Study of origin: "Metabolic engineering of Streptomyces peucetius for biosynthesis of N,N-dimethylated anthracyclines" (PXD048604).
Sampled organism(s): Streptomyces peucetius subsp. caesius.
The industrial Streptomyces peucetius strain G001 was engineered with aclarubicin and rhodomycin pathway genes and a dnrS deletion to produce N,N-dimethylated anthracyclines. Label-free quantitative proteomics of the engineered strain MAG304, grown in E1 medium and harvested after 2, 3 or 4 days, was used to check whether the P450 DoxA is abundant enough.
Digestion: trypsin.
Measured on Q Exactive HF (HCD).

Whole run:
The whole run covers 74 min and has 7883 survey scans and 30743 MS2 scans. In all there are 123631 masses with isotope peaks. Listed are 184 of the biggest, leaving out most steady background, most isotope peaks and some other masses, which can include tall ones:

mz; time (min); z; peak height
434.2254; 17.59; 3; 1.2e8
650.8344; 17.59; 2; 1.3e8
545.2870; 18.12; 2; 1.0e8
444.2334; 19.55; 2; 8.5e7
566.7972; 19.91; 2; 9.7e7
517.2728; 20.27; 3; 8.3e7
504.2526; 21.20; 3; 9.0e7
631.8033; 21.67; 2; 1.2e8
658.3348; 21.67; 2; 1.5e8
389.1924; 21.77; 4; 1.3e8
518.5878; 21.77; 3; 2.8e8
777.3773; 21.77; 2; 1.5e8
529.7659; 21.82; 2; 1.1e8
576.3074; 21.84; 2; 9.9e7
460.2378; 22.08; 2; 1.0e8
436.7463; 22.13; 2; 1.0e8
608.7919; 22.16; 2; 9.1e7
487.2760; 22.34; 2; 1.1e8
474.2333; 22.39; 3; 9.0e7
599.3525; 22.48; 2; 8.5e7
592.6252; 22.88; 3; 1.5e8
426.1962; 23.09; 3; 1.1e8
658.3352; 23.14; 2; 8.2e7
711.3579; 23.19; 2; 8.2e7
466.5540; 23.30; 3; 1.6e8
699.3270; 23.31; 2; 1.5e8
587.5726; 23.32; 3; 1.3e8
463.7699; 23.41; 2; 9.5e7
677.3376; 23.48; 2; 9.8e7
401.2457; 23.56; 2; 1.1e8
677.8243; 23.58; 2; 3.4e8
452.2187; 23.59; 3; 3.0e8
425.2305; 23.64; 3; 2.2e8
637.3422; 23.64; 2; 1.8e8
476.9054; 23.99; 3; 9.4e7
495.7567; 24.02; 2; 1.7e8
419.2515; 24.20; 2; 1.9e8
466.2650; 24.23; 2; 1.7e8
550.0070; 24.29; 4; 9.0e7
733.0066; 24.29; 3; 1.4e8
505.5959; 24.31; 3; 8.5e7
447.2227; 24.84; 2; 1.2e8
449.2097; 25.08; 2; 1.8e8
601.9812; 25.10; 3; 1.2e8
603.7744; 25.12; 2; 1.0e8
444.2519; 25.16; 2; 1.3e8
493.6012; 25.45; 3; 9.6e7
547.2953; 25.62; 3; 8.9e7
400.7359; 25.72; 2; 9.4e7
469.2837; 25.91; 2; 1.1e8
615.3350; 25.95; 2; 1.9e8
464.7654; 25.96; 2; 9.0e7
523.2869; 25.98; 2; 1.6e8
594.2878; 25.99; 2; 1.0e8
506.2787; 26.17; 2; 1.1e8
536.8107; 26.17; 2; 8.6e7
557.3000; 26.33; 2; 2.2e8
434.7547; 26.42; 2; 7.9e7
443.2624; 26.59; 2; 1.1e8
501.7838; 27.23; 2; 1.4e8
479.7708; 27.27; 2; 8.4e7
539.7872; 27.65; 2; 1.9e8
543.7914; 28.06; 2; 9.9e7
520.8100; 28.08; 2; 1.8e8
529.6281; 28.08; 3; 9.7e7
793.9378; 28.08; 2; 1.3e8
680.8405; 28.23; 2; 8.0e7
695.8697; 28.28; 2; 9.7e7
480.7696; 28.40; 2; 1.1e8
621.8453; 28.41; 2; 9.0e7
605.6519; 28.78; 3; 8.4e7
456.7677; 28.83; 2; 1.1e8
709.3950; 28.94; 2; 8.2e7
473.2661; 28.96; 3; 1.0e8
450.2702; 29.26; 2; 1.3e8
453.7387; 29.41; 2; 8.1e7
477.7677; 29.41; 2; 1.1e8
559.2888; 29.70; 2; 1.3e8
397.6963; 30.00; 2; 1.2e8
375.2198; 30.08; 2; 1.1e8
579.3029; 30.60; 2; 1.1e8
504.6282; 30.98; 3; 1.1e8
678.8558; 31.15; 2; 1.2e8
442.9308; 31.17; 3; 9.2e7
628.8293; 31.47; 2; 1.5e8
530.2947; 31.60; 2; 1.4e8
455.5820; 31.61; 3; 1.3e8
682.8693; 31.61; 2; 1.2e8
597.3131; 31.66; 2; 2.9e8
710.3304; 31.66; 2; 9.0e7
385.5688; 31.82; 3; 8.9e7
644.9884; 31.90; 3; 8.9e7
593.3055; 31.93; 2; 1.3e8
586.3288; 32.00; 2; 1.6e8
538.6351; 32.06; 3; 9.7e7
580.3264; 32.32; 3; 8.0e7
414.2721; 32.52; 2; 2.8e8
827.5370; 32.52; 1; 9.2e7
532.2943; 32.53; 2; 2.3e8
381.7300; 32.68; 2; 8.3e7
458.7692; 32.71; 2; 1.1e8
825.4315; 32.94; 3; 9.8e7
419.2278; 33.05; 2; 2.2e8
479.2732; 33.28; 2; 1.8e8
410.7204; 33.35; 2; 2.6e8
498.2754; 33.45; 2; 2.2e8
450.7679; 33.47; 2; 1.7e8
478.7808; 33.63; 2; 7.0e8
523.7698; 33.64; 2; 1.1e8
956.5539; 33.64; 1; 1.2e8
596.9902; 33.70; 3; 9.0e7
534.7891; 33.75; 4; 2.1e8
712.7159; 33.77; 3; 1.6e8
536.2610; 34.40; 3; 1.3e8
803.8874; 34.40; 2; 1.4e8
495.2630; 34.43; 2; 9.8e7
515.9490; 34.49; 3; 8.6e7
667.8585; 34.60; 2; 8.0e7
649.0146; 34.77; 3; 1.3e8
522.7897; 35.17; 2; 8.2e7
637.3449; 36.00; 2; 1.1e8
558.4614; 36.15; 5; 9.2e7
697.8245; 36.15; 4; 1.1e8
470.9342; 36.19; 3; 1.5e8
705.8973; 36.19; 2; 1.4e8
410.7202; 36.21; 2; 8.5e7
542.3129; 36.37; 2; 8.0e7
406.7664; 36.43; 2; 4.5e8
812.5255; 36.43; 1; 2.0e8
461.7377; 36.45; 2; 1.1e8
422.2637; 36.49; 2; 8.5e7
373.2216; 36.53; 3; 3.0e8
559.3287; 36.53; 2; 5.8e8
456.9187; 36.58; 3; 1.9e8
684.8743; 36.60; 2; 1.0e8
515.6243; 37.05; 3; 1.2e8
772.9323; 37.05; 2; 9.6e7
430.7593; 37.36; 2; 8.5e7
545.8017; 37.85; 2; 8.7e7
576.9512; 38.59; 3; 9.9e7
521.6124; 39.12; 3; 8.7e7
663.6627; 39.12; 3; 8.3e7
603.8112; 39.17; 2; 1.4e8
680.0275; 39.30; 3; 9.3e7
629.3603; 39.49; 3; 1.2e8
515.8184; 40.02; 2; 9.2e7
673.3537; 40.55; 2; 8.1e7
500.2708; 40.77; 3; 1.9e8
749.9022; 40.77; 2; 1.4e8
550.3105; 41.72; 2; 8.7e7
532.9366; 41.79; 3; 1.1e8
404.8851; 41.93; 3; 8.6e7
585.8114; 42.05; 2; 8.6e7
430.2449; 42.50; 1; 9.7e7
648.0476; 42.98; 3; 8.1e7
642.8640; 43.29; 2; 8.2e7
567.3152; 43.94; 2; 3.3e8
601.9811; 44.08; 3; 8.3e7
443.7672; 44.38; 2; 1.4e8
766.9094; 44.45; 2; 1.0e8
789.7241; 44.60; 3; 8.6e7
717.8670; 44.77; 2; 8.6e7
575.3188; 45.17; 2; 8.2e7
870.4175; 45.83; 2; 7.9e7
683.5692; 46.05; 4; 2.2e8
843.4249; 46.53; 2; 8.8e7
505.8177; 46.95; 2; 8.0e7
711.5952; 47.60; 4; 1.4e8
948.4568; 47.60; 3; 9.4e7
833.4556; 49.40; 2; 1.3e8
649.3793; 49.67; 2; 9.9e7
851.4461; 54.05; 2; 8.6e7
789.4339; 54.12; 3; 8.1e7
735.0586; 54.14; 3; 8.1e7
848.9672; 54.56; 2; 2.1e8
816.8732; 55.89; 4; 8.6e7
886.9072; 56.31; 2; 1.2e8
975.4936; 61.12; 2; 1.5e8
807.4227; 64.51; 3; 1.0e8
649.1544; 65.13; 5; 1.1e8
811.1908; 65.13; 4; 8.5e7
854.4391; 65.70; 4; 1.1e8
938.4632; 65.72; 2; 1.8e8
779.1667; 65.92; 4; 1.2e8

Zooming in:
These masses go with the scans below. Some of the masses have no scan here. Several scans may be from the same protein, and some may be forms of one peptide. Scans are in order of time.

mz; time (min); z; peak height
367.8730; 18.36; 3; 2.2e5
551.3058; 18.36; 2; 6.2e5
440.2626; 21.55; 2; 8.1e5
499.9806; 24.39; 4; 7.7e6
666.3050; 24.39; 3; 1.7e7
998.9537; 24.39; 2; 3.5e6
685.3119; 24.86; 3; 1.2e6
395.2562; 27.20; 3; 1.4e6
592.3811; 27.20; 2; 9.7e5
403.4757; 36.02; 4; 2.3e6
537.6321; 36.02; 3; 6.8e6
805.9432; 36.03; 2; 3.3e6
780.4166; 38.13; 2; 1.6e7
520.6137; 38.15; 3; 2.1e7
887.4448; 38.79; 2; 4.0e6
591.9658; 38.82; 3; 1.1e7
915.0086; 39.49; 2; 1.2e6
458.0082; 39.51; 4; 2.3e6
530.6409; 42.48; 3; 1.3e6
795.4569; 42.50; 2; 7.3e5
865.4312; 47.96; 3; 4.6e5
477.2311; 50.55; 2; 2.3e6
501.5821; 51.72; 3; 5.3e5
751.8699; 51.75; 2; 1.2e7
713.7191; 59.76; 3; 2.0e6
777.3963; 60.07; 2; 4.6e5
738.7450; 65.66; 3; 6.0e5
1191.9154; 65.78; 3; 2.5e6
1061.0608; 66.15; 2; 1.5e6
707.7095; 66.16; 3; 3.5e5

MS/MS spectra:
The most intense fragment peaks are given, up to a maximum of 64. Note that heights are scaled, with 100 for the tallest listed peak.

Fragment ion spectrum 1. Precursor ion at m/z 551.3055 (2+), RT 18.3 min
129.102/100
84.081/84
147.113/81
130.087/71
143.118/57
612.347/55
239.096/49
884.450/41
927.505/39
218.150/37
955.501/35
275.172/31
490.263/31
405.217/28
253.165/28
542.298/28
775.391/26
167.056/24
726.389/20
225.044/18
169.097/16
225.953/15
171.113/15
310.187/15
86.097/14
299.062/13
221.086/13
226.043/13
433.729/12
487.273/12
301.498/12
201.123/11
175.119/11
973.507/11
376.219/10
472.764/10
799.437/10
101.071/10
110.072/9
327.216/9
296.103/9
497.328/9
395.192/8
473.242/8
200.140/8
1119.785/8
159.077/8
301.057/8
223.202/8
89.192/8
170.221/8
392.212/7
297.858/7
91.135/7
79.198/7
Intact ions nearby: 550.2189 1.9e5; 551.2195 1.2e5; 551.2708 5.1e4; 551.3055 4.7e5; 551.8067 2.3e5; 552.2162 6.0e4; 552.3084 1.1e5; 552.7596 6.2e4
Explained peaks: 147.113: y1; 218.150: y2; 275.172: y3; 376.219: y4; 490.263: y5; 775.391: y8; 171.113: b1; 327.216: b2; 612.347: b5; 726.389: b6; 884.450: b8; 955.501: b9; 129.102: y1-H2O; 130.087: y1-NH3; 200.140: y2-H2O; 201.123: y2-NH3; 310.187: b2-NH3; 405.217: b7-H2O++; 433.729: b8-H2O++; 143.118: a1; 927.505: a9; 542.298: prec-H2O++; 159.077: int. TG; 84.081: imm(K-NH3); 86.097: imm(L/I)
Shortlist:
* (cam)-LRVADNTGAK: highly likely, 90%

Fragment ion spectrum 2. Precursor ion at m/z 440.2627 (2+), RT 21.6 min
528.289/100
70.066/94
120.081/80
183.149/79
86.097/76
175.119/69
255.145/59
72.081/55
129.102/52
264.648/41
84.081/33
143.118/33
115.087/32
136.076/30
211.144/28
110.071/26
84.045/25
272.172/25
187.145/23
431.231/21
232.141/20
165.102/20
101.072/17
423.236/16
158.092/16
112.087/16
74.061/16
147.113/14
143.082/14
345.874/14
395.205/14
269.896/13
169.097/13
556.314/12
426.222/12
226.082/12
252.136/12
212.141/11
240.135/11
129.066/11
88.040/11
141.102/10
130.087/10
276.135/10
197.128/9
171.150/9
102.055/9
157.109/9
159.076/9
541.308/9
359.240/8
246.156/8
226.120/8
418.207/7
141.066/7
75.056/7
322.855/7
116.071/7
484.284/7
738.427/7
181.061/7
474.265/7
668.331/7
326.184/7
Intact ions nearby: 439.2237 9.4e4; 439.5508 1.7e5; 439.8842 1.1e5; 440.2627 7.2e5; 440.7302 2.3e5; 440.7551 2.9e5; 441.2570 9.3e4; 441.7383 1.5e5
Explained peaks: no assignments
Shortlist: unknown

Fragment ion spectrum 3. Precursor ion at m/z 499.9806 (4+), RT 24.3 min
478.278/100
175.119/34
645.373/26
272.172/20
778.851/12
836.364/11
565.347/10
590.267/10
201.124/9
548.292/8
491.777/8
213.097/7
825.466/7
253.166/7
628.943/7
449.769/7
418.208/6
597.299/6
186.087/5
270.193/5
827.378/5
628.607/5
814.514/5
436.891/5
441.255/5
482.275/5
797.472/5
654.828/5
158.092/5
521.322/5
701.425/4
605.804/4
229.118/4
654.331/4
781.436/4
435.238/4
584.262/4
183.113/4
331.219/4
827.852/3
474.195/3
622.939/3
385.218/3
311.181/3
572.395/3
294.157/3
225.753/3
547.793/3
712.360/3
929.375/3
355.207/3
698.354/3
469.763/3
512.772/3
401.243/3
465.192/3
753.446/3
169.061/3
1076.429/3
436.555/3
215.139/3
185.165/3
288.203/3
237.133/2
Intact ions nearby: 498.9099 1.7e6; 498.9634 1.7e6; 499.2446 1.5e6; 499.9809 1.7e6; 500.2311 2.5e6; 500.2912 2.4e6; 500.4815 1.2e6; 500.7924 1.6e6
Explained peaks: 213.097: y2; 929.375: y9; 465.192: y9++; 590.267: y16+++; 628.607: y17+++; 229.118: b2; 201.124: a2; 628.943: y17+++ 13C
Shortlist:
* IDIRPDTEQGADRDSDHG: about even, 60%
* another sequence or form: about even, 40%

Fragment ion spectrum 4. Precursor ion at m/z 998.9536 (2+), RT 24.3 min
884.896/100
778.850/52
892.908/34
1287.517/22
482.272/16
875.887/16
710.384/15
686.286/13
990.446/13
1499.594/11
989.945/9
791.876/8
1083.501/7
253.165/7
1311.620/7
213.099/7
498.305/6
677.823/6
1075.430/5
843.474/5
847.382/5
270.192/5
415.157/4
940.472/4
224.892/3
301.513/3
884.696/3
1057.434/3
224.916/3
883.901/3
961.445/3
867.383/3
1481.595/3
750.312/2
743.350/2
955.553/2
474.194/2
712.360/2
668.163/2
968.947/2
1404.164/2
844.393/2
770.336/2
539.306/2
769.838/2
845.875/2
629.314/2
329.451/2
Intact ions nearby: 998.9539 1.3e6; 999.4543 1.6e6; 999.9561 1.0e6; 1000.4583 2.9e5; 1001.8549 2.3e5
Explained peaks: 213.099: y2; 415.157: y4; 686.286: y6; 1057.434: y10; 1287.517: y12; 1499.594: y14; 750.312: y14++; 884.896: y16++; 498.305: b4; 710.384: b6; 940.472: b8; 1311.620: b12; 791.876: b14++; 892.908: b16++; 961.445: b17++; 1481.595: y14-H2O; 875.887: y16-H2O++; 883.901: b16-H2O++; 989.945: prec-H2O++; 990.446: prec-NH3++; 270.192: int. IR; 474.194: int. DRDS; 482.272: int. DIRP
Shortlist:
* IDIRPDTEQGADRDSDHG: highly likely, 90%

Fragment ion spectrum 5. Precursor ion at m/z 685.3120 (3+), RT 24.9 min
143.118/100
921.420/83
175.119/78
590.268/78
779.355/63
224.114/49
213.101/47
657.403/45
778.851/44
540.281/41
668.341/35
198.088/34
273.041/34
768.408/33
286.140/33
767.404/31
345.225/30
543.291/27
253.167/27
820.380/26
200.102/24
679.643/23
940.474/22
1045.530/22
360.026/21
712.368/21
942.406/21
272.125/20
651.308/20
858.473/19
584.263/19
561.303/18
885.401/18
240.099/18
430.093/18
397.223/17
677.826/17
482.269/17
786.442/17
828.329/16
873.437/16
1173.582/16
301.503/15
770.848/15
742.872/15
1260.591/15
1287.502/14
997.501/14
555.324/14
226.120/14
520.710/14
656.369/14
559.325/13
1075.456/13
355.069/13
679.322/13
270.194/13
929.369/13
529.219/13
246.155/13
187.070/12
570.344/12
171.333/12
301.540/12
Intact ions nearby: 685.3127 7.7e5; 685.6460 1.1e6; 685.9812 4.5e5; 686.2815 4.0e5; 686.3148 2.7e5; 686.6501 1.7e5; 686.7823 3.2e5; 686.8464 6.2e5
Explained peaks: 213.101: y2; 929.369: y9; 529.219: y10++; 1287.502: y12; 590.268: y16+++; 942.406: y17++; 286.140: b2; 555.324: b4; 767.404: b6; 997.501: b8; 820.380: b14++; 921.420: b16++; 520.710: y10-NH3++; 143.118: a1; 679.643: prec-NH3+++; 482.269: int. DIRP
Shortlist:
* (cam)-IDIRPDTEQGADRDSDHG: about even, 40%
* another sequence or form: about even, 60%

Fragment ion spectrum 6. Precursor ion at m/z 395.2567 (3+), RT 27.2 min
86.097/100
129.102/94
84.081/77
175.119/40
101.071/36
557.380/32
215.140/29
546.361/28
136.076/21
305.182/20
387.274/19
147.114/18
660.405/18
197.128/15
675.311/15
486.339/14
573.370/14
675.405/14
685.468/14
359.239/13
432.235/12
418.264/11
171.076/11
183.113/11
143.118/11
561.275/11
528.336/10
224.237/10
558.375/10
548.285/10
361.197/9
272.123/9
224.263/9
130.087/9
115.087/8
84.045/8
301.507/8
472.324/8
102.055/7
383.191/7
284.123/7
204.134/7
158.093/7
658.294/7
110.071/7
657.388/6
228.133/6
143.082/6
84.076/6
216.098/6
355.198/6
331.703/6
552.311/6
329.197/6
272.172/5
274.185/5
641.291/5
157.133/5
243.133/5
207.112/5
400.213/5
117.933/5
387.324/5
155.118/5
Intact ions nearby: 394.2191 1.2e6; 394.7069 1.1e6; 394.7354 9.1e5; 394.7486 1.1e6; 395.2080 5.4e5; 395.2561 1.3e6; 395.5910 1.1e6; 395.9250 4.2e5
Explained peaks: 175.119: y1; 274.185: y2; 387.274: y3; 486.339: y4; 557.380: y5; 685.468: y6; 528.336: y10++; 400.213: b4; 158.093: y1-NH3; 284.123: b3-NH3; 383.191: b4-NH3; 272.123: int. GDV; 84.081: imm(K-NH3); 86.097: imm(L/I)
Shortlist:
* KGDVVKAVIVR: almost certain, 99%

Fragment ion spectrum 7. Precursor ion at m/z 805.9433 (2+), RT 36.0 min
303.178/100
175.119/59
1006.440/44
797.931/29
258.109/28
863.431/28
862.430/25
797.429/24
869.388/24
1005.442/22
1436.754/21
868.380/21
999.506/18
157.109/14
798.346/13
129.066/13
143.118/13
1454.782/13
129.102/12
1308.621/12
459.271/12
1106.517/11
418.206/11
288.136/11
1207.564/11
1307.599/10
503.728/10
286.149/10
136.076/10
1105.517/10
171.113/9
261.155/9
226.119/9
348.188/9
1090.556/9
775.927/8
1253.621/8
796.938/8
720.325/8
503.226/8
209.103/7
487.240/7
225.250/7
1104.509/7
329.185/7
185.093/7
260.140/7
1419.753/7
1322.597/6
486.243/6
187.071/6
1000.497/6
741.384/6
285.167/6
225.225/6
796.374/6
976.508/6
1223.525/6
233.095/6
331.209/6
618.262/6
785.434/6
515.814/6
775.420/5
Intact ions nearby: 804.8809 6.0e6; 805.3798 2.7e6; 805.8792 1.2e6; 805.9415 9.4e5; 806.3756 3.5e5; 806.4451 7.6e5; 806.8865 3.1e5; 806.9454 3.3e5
Explained peaks: 175.119: y1; 999.506: y9; 1454.782: y13; 285.167: b2; 459.271: b8++; 515.814: b9++; 1436.754: b13; 157.109: y1-H2O; 1419.753: b13-NH3; 796.938: prec-H2O++; 797.429: prec-NH3++; 136.076: imm(Y); 797.931: prec-NH3++ 13C
Shortlist:
* RQLTIPAHLAYGDR: highly likely, 90%

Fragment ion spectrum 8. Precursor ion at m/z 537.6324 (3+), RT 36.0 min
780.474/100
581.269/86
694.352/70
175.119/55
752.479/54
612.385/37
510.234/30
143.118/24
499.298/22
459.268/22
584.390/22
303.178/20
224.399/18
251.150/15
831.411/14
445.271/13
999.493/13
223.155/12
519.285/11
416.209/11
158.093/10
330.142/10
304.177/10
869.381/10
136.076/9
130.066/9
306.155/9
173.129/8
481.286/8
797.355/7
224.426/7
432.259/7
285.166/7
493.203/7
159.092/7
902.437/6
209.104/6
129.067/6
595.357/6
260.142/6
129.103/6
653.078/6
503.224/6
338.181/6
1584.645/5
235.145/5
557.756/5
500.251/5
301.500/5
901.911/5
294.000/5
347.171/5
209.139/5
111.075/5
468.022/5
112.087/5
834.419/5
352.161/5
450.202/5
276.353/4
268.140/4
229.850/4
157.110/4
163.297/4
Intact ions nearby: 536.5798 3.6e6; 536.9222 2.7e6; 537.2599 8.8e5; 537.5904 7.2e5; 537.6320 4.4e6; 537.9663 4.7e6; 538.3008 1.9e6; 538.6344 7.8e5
The same neutral mass as scan 7, at another charge and at about the same time. Shared peaks include that scan's b2, b8++, y1 and y9.
Explained peaks: 175.119: y1; 347.171: y3; 510.234: y4; 581.269: y5; 694.352: y6; 831.411: y7; 416.209: y7++; 902.437: y8; 999.493: y9; 500.251: y9++; 285.166: b2; 499.298: b4; 612.385: b5; 780.474: b7; 459.268: b8++; 157.110: y1-H2O; 158.093: y1-NH3; 330.142: y3-NH3; 493.203: y4-NH3; 268.140: b2-NH3; 481.286: b4-H2O; 595.357: b5-NH3; 584.390: a5; 752.479: a7; 209.104: int. AH; 223.155: int. HL-CO; 251.150: int. HL; 306.155: int. PAH; 112.087: imm(R-NH3); 136.076: imm(Y)
Shortlist:
* RQLTIPAHLAYGDR: almost certain, 99%

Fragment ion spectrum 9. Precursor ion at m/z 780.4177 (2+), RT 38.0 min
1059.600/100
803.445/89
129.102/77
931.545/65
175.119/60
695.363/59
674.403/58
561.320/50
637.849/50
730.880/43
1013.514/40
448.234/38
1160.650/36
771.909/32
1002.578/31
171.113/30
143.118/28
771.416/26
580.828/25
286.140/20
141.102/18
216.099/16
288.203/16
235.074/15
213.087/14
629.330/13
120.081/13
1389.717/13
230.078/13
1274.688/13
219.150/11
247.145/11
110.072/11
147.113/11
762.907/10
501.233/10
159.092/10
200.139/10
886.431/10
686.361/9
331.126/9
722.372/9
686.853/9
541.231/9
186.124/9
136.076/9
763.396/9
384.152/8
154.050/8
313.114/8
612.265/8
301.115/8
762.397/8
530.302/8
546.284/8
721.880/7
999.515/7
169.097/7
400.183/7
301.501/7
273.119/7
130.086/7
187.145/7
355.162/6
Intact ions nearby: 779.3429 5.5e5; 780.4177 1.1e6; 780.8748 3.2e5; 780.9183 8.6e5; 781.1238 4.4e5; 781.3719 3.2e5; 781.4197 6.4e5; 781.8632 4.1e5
Explained peaks: 175.119: y1; 288.203: y2; 448.234: y3; 561.320: y4; 674.403: y5; 803.445: y6; 931.545: y7; 1002.578: y8; 1059.600: y9; 530.302: y9++; 1160.650: y10; 580.828: y10++; 1274.688: y11; 637.849: y11++; 1389.717: y12; 695.363: y12++; 730.880: y13++; 171.113: b2; 286.140: b3; 400.183: b4; 501.233: b5; 886.431: b9; 999.515: b10; 629.330: y11-NH3++; 686.361: y12-H2O++; 686.853: y12-NH3++; 721.880: y13-H2O++; 722.372: y13-NH3++; 541.231: b6-NH3; 612.265: b7-NH3; 143.118: a2; 771.416: prec-H2O++; 771.909: prec-NH3++; 200.139: int. AK; 216.099: int. NT; 230.078: int. DN; 273.119: int. NTG; 301.115: int. ADN; 313.114: int. DNT-H2O; 331.126: int. DNT
Shortlist:
* VADNTGAKEILC(cam)IR: almost certain, 99%

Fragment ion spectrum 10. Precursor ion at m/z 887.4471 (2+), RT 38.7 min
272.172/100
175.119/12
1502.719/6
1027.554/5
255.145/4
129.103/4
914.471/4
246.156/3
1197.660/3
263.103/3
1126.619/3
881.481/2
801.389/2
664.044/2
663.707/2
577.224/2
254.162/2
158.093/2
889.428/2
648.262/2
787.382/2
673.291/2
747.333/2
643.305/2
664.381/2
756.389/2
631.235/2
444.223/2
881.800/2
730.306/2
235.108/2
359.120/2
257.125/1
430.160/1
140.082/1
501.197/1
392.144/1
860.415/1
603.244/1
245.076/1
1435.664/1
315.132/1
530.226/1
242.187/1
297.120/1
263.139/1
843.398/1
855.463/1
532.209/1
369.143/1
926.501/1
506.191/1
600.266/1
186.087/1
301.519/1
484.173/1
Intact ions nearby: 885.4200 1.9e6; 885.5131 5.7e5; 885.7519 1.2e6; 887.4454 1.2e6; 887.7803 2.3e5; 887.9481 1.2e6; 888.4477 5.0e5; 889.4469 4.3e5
Explained peaks: 175.119: y1; 272.172: y2; 444.223: y4; 673.291: y6; 801.389: y7; 914.471: y8; 1027.554: y9; 1126.619: y10; 1197.660: y11; 756.389: y14++; 263.103: b2; 392.144: b3; 506.191: b4; 577.224: b5; 648.262: b6; 747.333: b7; 860.415: b8; 1502.719: b14; 158.093: y1-NH3; 254.162: y2-H2O; 255.145: y2-NH3; 631.235: b6-NH3; 730.306: b7-NH3; 843.398: b8-NH3; 235.108: a2; 186.087: int. NA; 242.187: int. LK; 245.076: int. DE; 257.125: int. NAA; 297.120: int. ENA-H2O; 315.132: int. ENA; 359.120: int. DEN; 430.160: int. DENA
Shortlist:
* FDENAAVILKNDGDPR: almost certain, 99%

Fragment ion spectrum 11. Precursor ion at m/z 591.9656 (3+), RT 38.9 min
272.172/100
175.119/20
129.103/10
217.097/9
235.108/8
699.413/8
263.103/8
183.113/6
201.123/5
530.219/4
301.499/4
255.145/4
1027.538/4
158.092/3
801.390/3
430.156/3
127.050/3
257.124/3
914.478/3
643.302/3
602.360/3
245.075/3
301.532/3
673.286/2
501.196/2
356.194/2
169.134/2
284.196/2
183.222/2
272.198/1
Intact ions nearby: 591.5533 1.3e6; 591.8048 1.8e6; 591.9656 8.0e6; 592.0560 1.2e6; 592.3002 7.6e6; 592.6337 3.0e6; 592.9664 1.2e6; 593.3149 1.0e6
The same neutral mass as scan 10, in a different charge state and at about the same time. The peaks in common include that scan's b2, y1, y2, y6, y7, y8 and y9.
Explained peaks: 175.119: y1; 272.172: y2; 673.286: y6; 801.390: y7; 914.478: y8; 1027.538: y9; 263.103: b2; 158.092: y1-NH3; 255.145: y2-NH3; 235.108: a2; 245.075: int. DE; 257.124: int. NAA; 284.196: int. AVI; 356.194: int. NAAV; 430.156: int. DENA
Shortlist:
* FDENAAVILKNDGDPR: highly likely, 90%

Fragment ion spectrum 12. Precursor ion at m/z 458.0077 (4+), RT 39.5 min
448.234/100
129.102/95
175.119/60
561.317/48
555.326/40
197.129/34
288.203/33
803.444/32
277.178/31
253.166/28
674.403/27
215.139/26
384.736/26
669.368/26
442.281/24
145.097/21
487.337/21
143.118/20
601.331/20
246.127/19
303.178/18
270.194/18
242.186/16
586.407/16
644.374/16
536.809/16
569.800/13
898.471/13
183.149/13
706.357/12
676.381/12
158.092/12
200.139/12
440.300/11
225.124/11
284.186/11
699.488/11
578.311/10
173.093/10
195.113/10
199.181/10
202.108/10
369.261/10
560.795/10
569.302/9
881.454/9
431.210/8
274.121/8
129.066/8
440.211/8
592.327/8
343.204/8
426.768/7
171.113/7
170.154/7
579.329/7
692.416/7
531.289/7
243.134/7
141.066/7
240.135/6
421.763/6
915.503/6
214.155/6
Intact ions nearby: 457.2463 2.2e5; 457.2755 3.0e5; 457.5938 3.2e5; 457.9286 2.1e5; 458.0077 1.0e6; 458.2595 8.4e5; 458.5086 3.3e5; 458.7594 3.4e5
Compared with scan 9, this peptide measures about 269.18 Da heavier. The peaks in common include scan 9's y1, y2, y3, y4, y5 and y6. Moved by the same mass: that scan's b2 to 440.300 (b4 here), b3 to 555.326 (b5 here), b4 to 669.368 (b6 here).
Explained peaks: 175.119: y1; 288.203: y2; 448.234: y3; 561.317: y4; 674.403: y5; 803.444: y6; 270.194: b2; 369.261: b3; 440.300: b4; 555.326: b5; 669.368: b6; 898.471: b9; 578.311: b11++; 158.092: y1-NH3; 431.210: y3-NH3; 253.166: b2-NH3; 881.454: b9-NH3; 569.302: b11-H2O++; 569.800: b11-NH3++; 129.066: int. GA; 143.118: int. VA-CO; 171.113: int. VA; 200.139: int. AK; 215.139: int. EI-CO; 225.124: int. EI-H2O; 243.134: int. EI; 246.127: int. LC(cam)-CO; 274.121: int. LC(cam)
Shortlist:
* LRVADNTGAKEILC(cam)IR: almost certain, 99%

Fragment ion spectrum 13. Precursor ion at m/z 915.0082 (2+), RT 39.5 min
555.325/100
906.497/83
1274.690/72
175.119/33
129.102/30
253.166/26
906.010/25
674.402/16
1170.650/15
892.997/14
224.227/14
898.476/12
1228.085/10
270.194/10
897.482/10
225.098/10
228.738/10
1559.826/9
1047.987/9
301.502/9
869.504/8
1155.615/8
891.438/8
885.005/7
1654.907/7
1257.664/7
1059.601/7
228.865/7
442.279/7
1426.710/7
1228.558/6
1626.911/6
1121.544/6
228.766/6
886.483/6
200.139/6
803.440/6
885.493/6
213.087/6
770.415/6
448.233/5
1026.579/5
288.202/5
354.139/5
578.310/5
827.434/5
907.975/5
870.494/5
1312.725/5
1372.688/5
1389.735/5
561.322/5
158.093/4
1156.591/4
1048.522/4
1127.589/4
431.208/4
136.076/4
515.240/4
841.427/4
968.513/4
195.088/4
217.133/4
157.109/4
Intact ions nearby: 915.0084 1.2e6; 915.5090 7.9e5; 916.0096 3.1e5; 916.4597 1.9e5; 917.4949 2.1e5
Same neutral mass as scan 12, at another charge and at about the same time. The peaks in common include scan 12's b9, b11++, y1, y2, y3, y4, y5 and y6.
Explained peaks: 175.119: y1; 288.202: y2; 448.233: y3; 561.322: y4; 674.402: y5; 803.440: y6; 1059.601: y9; 1274.690: y11; 1559.826: y14; 270.194: b2; 555.325: b5; 770.415: b7; 827.434: b8; 898.476: b9; 1026.579: b10; 1155.615: b11; 578.310: b11++; 1654.907: b15; 157.109: y1-H2O; 158.093: y1-NH3; 431.208: y3-NH3; 1257.664: y11-NH3; 1372.688: y12-NH3; 253.166: b2-NH3; 1626.911: a15; 906.010: prec-H2O++; 906.497: prec-NH3++; 200.139: int. AK
Shortlist:
* LRVADNTGAKEILC(cam)IR: almost certain, 99%

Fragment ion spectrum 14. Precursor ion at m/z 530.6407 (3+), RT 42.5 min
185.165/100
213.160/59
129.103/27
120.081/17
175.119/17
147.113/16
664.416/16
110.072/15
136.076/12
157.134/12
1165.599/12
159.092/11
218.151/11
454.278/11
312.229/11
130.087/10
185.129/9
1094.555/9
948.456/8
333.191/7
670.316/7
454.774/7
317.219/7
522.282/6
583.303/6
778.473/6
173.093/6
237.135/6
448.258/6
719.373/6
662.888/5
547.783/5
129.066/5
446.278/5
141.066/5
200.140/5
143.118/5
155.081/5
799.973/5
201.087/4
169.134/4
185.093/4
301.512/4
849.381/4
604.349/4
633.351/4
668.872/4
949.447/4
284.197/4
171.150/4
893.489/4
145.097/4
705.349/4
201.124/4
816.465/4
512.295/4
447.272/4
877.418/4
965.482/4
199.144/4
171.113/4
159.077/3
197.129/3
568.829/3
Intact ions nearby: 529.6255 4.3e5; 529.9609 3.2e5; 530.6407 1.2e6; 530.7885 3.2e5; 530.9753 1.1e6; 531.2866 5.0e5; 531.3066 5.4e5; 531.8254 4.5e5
Explained peaks: 147.113: y1; 218.151: y2; 317.219: y3; 454.278: y4; 664.416: y6; 893.489: y8; 1094.555: y11; 547.783: y11++; 1165.599: y12; 583.303: y12++; 213.160: b2; 312.229: b3; 129.103: y1-H2O; 130.087: y1-NH3; 200.140: y2-H2O; 201.124: y2-NH3; 185.165: a2; 129.066: int. AG; 143.118: int. VA-CO; 157.134: int. IA-CO; 171.113: int. VA; 171.150: int. VV-CO; 185.129: int. IA; 199.144: int. VV; 237.135: int. HV; 284.197: int. VIA; 447.272: int. PLHV; 110.072: imm(H)
Shortlist:
* LVVIAGGSDNPLHVAK: almost certain, 99%

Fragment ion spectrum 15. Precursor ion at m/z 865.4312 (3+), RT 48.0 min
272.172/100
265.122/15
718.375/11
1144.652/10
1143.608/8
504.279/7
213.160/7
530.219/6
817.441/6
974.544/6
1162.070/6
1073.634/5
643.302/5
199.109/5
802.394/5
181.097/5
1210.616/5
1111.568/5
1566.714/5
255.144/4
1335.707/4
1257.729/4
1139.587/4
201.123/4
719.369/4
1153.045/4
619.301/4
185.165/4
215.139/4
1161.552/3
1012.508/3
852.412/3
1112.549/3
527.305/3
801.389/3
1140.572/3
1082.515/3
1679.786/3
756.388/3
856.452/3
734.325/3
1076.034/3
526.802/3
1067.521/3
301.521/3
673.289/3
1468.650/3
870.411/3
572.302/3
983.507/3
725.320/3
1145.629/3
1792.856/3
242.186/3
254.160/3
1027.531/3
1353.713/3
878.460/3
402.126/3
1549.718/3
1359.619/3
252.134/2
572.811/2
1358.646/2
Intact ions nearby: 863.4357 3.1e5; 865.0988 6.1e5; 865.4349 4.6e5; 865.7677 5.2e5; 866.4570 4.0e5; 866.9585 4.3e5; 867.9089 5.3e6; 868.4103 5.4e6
Explained peaks: 272.172: y2; 673.289: y6; 801.389: y7; 756.388: y14++; 734.325: b13++; 1566.714: b14; 1679.786: b15; 1792.856: b16; 1161.552: b21++; 254.160: y2-H2O; 255.144: y2-NH3; 802.394: b7-H2O; 725.320: b13-H2O++; 1549.718: b14-NH3; 1153.045: b21-NH3++; 402.126: int. NDGD
Shortlist:
* QDGSYIRFDENAAVILKNDGDPR picked at isotope +1: highly likely, 90%

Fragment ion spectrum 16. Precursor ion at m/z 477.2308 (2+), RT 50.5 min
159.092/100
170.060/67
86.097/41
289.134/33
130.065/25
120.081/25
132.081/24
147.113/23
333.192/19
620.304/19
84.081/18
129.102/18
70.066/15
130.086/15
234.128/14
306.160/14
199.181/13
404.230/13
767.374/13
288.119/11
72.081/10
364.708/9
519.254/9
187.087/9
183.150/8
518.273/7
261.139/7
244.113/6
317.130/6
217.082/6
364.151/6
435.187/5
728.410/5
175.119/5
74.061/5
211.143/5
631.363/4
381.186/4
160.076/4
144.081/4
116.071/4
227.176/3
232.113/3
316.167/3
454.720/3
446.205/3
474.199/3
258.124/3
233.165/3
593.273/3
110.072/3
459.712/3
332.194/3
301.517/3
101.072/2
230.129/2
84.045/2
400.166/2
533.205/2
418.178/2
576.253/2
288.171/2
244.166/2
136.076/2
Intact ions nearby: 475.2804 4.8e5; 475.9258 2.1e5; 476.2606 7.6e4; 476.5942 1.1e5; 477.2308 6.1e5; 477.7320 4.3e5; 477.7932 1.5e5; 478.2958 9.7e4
Explained peaks: 147.113: y1; 333.192: y2; 404.230: y3; 519.254: y4; 620.304: y5; 767.374: y6; 129.102: y1-H2O; 130.086: y1-NH3; 316.167: y2-NH3; 306.160: a2; 288.119: int. TDA; 364.151: int. FTD; 435.187: int. FTDA; 474.199: int. TDAW; 74.061: imm(T); 84.081: imm(K-NH3); 120.081: imm(F); 159.092: imm(W)
Shortlist:
* WFTDAWK: almost certain, 99%

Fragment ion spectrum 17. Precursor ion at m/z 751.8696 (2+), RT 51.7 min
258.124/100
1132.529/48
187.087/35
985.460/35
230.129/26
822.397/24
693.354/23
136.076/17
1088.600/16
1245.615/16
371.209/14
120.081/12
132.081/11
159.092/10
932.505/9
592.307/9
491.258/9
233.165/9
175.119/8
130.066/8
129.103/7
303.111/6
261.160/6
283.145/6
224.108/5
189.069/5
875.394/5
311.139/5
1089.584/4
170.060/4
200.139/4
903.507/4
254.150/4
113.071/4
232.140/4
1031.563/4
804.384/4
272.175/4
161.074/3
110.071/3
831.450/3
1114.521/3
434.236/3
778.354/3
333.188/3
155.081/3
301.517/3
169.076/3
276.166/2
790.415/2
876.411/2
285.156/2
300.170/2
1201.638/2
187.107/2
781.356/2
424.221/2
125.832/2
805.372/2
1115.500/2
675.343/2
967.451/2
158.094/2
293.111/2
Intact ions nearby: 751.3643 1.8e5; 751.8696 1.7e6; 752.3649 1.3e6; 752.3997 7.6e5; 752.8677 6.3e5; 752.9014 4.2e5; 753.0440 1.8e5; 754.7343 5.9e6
Explained peaks: 175.119: y1; 232.140: y2; 333.188: y3; 434.236: y4; 491.258: y5; 592.307: y6; 693.354: y7; 822.397: y8; 985.460: y9; 1132.529: y10; 1245.615: y11; 258.124: b2; 371.209: b3; 158.094: y1-NH3; 675.343: y7-H2O; 804.384: y8-H2O; 805.372: y8-NH3; 967.451: y9-H2O; 1114.521: y10-H2O; 1115.500: y10-NH3; 230.129: a2; 233.165: int. IF-CO; 261.160: int. IF; 272.175: int. WI-CO; 283.145: int. FY-CO; 293.111: int. YE; 300.170: int. WI; 311.139: int. FY; 424.221: int. IFY; 120.081: imm(F); 136.076: imm(Y); 159.092: imm(W)
Shortlist:
* AWIFYETTGTTGR: almost certain, 99%

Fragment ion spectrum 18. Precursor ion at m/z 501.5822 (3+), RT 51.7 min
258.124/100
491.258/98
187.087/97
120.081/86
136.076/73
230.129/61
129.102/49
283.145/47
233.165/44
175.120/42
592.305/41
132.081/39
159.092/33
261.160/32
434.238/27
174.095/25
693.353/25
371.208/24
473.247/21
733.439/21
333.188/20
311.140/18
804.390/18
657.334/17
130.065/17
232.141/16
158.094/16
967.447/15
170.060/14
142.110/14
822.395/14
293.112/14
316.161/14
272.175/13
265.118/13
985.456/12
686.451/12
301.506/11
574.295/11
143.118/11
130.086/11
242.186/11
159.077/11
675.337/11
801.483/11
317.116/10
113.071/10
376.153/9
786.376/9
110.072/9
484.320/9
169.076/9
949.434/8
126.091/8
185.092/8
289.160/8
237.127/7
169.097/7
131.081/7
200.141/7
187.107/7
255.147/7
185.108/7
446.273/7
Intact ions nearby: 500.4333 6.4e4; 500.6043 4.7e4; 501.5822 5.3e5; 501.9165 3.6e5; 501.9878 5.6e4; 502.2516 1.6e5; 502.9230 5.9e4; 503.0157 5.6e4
Same neutral mass as scan 17, in a different charge state and at about the same time. Recurring here: scan 17's y2, y3, y4, y5, y6, y7, y8 and y9.
Explained peaks: 175.120: y1; 232.141: y2; 333.188: y3; 434.238: y4; 491.258: y5; 592.305: y6; 693.353: y7; 822.395: y8; 985.456: y9; 258.124: b2; 371.208: b3; 158.094: y1-NH3; 316.161: y3-NH3; 473.247: y5-H2O; 237.127: y5-H2O++; 574.295: y6-H2O; 675.337: y7-H2O; 804.390: y8-H2O; 967.447: y9-H2O; 230.129: a2; 131.081: int. TG-CO; 159.077: int. TG; 233.165: int. IF-CO; 261.160: int. IF; 265.118: int. YE-CO; 283.145: int. FY-CO; 293.112: int. YE; 311.140: int. FY; 120.081: imm(F); 136.076: imm(Y); 159.092: imm(W)
Shortlist:
* AWIFYETTGTTGR: almost certain, 99%

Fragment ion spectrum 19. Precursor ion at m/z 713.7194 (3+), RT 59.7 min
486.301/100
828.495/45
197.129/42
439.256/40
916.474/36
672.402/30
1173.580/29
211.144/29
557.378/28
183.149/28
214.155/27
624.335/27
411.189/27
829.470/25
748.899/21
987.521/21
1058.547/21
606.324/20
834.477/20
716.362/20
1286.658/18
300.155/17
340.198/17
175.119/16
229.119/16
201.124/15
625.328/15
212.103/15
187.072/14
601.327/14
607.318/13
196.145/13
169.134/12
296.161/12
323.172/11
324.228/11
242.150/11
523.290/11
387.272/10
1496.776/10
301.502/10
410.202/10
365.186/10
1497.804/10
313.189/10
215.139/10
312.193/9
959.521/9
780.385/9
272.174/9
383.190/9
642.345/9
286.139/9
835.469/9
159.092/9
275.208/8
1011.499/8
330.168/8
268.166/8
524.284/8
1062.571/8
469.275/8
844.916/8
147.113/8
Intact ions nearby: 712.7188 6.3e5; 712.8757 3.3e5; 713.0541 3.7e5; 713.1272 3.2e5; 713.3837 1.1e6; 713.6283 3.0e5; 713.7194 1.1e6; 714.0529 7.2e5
Explained peaks: 147.113: y1; 275.208: y2; 486.301: y4; 601.327: y5; 716.362: y6; 916.474: y8; 987.521: y9; 1058.547: y10; 1173.580: y11; 1286.658: y12; 1496.776: y14; 748.899: y14++; 242.150: b2; 313.189: b3; 642.345: b6; 469.275: y4-NH3; 296.161: b3-NH3; 410.202: b4-H2O; 411.189: b4-NH3; 523.290: b5-H2O; 624.335: b6-H2O; 625.328: b6-NH3; 834.477: b8-H2O; 835.469: b8-NH3; 1062.571: b10-H2O; 214.155: a2; 183.149: int. PL-CO; 187.072: int. AD; 197.129: int. LT-H2O; 201.124: int. SI; 211.144: int. PL; 212.103: int. PN; 215.139: int. LT; 229.119: int. DL; 300.155: int. LAD; 312.193: int. LTP; 324.228: int. PLL; 330.168: int. DLT; 340.198: int. PNK; 439.256: int. PLLD
Shortlist:
* QLADLTPLLDAASIDDPNKK picked at isotope +1: almost certain, 99%

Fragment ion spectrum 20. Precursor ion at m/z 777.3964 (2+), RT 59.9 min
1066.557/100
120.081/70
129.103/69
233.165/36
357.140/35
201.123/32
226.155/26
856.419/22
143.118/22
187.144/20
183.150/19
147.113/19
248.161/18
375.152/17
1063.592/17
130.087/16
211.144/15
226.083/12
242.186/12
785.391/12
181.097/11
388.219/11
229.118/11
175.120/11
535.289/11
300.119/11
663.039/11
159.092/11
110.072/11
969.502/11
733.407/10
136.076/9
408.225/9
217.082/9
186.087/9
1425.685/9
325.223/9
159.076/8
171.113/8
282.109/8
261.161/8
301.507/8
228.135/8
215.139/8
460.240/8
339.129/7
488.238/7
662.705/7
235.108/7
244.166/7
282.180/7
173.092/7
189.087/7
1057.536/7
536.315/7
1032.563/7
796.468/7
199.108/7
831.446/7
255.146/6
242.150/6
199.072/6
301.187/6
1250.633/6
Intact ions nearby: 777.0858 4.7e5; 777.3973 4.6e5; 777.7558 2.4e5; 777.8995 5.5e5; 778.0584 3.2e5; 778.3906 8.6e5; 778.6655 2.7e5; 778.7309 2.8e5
Explained peaks: 147.113: y1; 244.166: y2; 301.187: y3; 388.219: y4; 535.289: y5; 785.391: y7; 856.419: y8; 969.502: y9; 1066.557: y10; 217.082: b2; 375.152: b4; 488.238: b5; 129.103: y1-H2O; 130.087: y1-NH3; 226.155: y2-H2O; 199.072: b2-H2O; 300.119: b3-H2O; 357.140: b4-H2O; 189.087: a2; 460.240: a5; 143.118: int. GL-CO; 159.076: int. TG; 171.113: int. GL; 183.150: int. LP-CO; 211.144: int. LP; 235.108: int. FS; 282.180: int. PLA; 120.081: imm(F); 136.076: imm(Y)
Shortlist:
* DTTGLPLASYFSGPK: almost certain, 99%

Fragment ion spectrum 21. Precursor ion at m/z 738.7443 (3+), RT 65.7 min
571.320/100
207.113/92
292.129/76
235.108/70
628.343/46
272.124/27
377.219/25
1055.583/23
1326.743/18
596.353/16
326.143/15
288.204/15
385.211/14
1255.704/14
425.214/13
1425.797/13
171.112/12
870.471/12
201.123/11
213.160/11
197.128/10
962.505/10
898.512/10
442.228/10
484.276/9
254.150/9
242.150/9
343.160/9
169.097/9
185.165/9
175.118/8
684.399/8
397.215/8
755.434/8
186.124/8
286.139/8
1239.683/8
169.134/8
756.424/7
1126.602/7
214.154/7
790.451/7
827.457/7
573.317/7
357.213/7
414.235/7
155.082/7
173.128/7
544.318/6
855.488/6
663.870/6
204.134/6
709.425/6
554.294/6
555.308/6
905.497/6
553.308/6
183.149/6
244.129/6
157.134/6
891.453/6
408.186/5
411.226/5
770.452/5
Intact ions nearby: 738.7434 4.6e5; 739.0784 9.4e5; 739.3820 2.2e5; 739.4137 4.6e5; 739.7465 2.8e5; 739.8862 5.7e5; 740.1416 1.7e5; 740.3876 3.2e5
Explained peaks: 571.320: y6; 684.399: y7; 755.434: y8; 870.471: y9; 1055.583: y10; 1255.704: y12; 628.343: y12++; 1326.743: y13; 663.870: y13++; 1425.797: y14; 905.497: y18++; 235.108: b2; 292.129: b3; 554.294: y6-NH3; 207.113: a2; 155.082: int. PG; 171.112: int. GI; 173.128: int. TV-CO; 185.165: int. VI-CO; 201.123: int. TV; 213.160: int. VI; 242.150: int. AGI; 272.124: int. GDV; 286.139: int. IGD; 326.143: int. PGGN; 343.160: int. GIGD; 385.211: int. IGDV; 425.214: int. PGGNV
Shortlist:
* YAGIGDVIVATVK(cam)DAIPGGNVK: more likely than not, 70%
* another sequence or form: less likely, 30%

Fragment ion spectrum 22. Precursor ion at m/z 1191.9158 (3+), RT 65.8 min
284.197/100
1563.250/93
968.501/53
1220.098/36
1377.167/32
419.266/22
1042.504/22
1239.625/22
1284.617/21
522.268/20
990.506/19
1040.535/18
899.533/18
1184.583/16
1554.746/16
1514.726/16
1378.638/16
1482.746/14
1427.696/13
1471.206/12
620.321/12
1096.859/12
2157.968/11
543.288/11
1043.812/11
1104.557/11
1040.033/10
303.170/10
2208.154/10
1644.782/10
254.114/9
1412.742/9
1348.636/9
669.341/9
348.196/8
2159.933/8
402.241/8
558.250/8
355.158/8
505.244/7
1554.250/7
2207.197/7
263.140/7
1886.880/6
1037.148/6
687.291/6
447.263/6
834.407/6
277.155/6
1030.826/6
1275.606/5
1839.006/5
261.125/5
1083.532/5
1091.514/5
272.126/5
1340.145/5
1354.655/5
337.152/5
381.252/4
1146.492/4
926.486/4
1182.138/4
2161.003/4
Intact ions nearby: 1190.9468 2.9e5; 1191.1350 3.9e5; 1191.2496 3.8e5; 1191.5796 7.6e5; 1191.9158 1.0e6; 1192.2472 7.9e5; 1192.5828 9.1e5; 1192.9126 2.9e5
Explained peaks: 522.268: y4; 669.341: y5; 968.501: y7; 1083.532: y8; 1239.625: y9; 620.321: y9++; 1354.655: y10; 834.407: y13++; 926.486: y15++; 990.506: y17++; 1040.033: y18++; 2208.154: y19; 1104.557: y19++; 1184.583: y20++; 1220.098: y21++; 1284.617: y22++; 1348.636: y23++; 1377.167: y24++; 1427.696: y25++; 1471.206: y26++; 1514.726: y27++; 1563.250: y28++; 1644.782: y29++; 1096.859: y29+++; 284.197: b3; 447.263: b4; 505.244: y4-NH3; 1275.606: y22-H2O++; 1340.145: y23-NH3++; 1554.250: y28-H2O++; 1554.746: y28-NH3++; 1886.880: b19-H2O; 419.266: a4; 254.114: int. PSS-H2O; 261.125: int. YP; 263.140: int. VY; 272.126: int. PSS; 1040.535: y18++ 13C
Shortlist:
* LAVYPSSTGQEAC(cam)EVGAALALEDRDWLFPSYR picked at isotope +2: almost certain, 99%

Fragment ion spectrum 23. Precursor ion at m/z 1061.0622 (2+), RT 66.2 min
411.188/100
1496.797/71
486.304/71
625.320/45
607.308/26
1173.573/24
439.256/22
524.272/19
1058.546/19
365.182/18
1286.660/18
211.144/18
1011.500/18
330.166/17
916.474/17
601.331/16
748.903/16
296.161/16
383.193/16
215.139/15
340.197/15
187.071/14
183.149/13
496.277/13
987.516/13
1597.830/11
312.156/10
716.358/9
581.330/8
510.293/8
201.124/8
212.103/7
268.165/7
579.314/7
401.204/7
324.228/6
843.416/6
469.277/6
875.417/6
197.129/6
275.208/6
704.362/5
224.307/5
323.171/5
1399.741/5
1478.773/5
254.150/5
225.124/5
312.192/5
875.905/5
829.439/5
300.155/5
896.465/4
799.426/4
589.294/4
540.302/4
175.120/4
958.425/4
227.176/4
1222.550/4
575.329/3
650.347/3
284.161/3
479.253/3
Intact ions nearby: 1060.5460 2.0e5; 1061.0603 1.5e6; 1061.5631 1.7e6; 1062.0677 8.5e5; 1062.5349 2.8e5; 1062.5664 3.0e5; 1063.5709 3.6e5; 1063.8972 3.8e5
Explained peaks: 275.208: y2; 486.304: y4; 601.331: y5; 716.358: y6; 829.439: y7; 916.474: y8; 987.516: y9; 1058.546: y10; 1173.573: y11; 1286.660: y12; 1399.741: y13; 1496.797: y14; 748.903: y14++; 1597.830: y15; 799.426: y15++; 225.124: b2; 296.161: b3; 411.188: b4; 524.272: b5; 625.320: b6; 469.277: y4-NH3; 1478.773: y14-H2O; 607.308: b6-H2O; 704.362: b7-H2O; 197.129: a2; 268.165: a3; 383.193: a4; 496.277: a5; 183.149: int. PL-CO; 187.071: int. AD; 201.124: int. SI; 211.144: int. PL; 212.103: int. PN; 215.139: int. LT; 227.176: int. LL; 300.155: int. LAD; 312.156: int. DLT-H2O; 312.192: int. LTP; 324.228: int. PLL; 330.166: int. DLT; 340.197: int. PNK; 401.204: int. ADLT; 439.256: int. PLLD; 510.293: int. PLLDA; 581.330: int. PLLDAA
Shortlist:
* (pyro)-QLADLTPLLDAASIDDPNKK: almost certain, 99%

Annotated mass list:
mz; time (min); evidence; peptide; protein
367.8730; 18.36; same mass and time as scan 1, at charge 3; (cam)-LRVADNTGAK; rplN
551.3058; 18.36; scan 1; (cam)-LRVADNTGAK; rplN
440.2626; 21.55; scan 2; unlabelled; -
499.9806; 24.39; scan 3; IDIRPDTEQGADRDSDHG (uncertain); -
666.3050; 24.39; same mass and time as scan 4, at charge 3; IDIRPDTEQGADRDSDHG; -
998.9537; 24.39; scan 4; IDIRPDTEQGADRDSDHG; -
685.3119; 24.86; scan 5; (cam)-IDIRPDTEQGADRDSDHG (only a guess); -
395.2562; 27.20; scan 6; KGDVVKAVIVR; rplN
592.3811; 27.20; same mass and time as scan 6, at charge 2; KGDVVKAVIVR; rplN
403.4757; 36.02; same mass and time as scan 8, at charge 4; RQLTIPAHLAYGDR; -
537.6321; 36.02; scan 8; RQLTIPAHLAYGDR; -
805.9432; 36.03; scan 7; RQLTIPAHLAYGDR; -
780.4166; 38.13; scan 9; VADNTGAKEILC(cam)IR; rplN
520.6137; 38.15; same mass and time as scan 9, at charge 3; VADNTGAKEILC(cam)IR; rplN
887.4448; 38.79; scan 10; FDENAAVILKNDGDPR; rplN
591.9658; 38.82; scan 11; FDENAAVILKNDGDPR; rplN
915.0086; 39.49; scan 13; LRVADNTGAKEILC(cam)IR; rplN
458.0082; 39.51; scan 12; LRVADNTGAKEILC(cam)IR; rplN
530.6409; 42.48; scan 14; LVVIAGGSDNPLHVAK; -
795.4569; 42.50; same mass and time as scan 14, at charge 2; LVVIAGGSDNPLHVAK; -
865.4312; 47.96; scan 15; QDGSYIRFDENAAVILKNDGDPR picked at isotope +1; rplN
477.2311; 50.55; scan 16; WFTDAWK; -
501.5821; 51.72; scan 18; AWIFYETTGTTGR; -
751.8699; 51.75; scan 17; AWIFYETTGTTGR; -
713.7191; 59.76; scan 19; QLADLTPLLDAASIDDPNKK picked at isotope +1; -
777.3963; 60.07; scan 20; DTTGLPLASYFSGPK; -
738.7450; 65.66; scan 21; YAGIGDVIVATVK(cam)DAIPGGNVK (uncertain); rplN, if the peptide is right
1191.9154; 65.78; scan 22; LAVYPSSTGQEAC(cam)EVGAALALEDRDWLFPSYR picked at isotope +2; -
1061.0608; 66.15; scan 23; (pyro)-QLADLTPLLDAASIDDPNKK; -
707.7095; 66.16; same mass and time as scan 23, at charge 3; (pyro)-QLADLTPLLDAASIDDPNKK; -

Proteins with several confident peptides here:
- Scans 1, 6, 9, 10, 11, 12, 13 and 15: 6 peptides of Large ribosomal subunit protein uL14 (rplN, A0ABY6IA51). These scans cover residues 8-23, 54-64 and 72-94 of its 122 residues. Scan 21 may belong here too.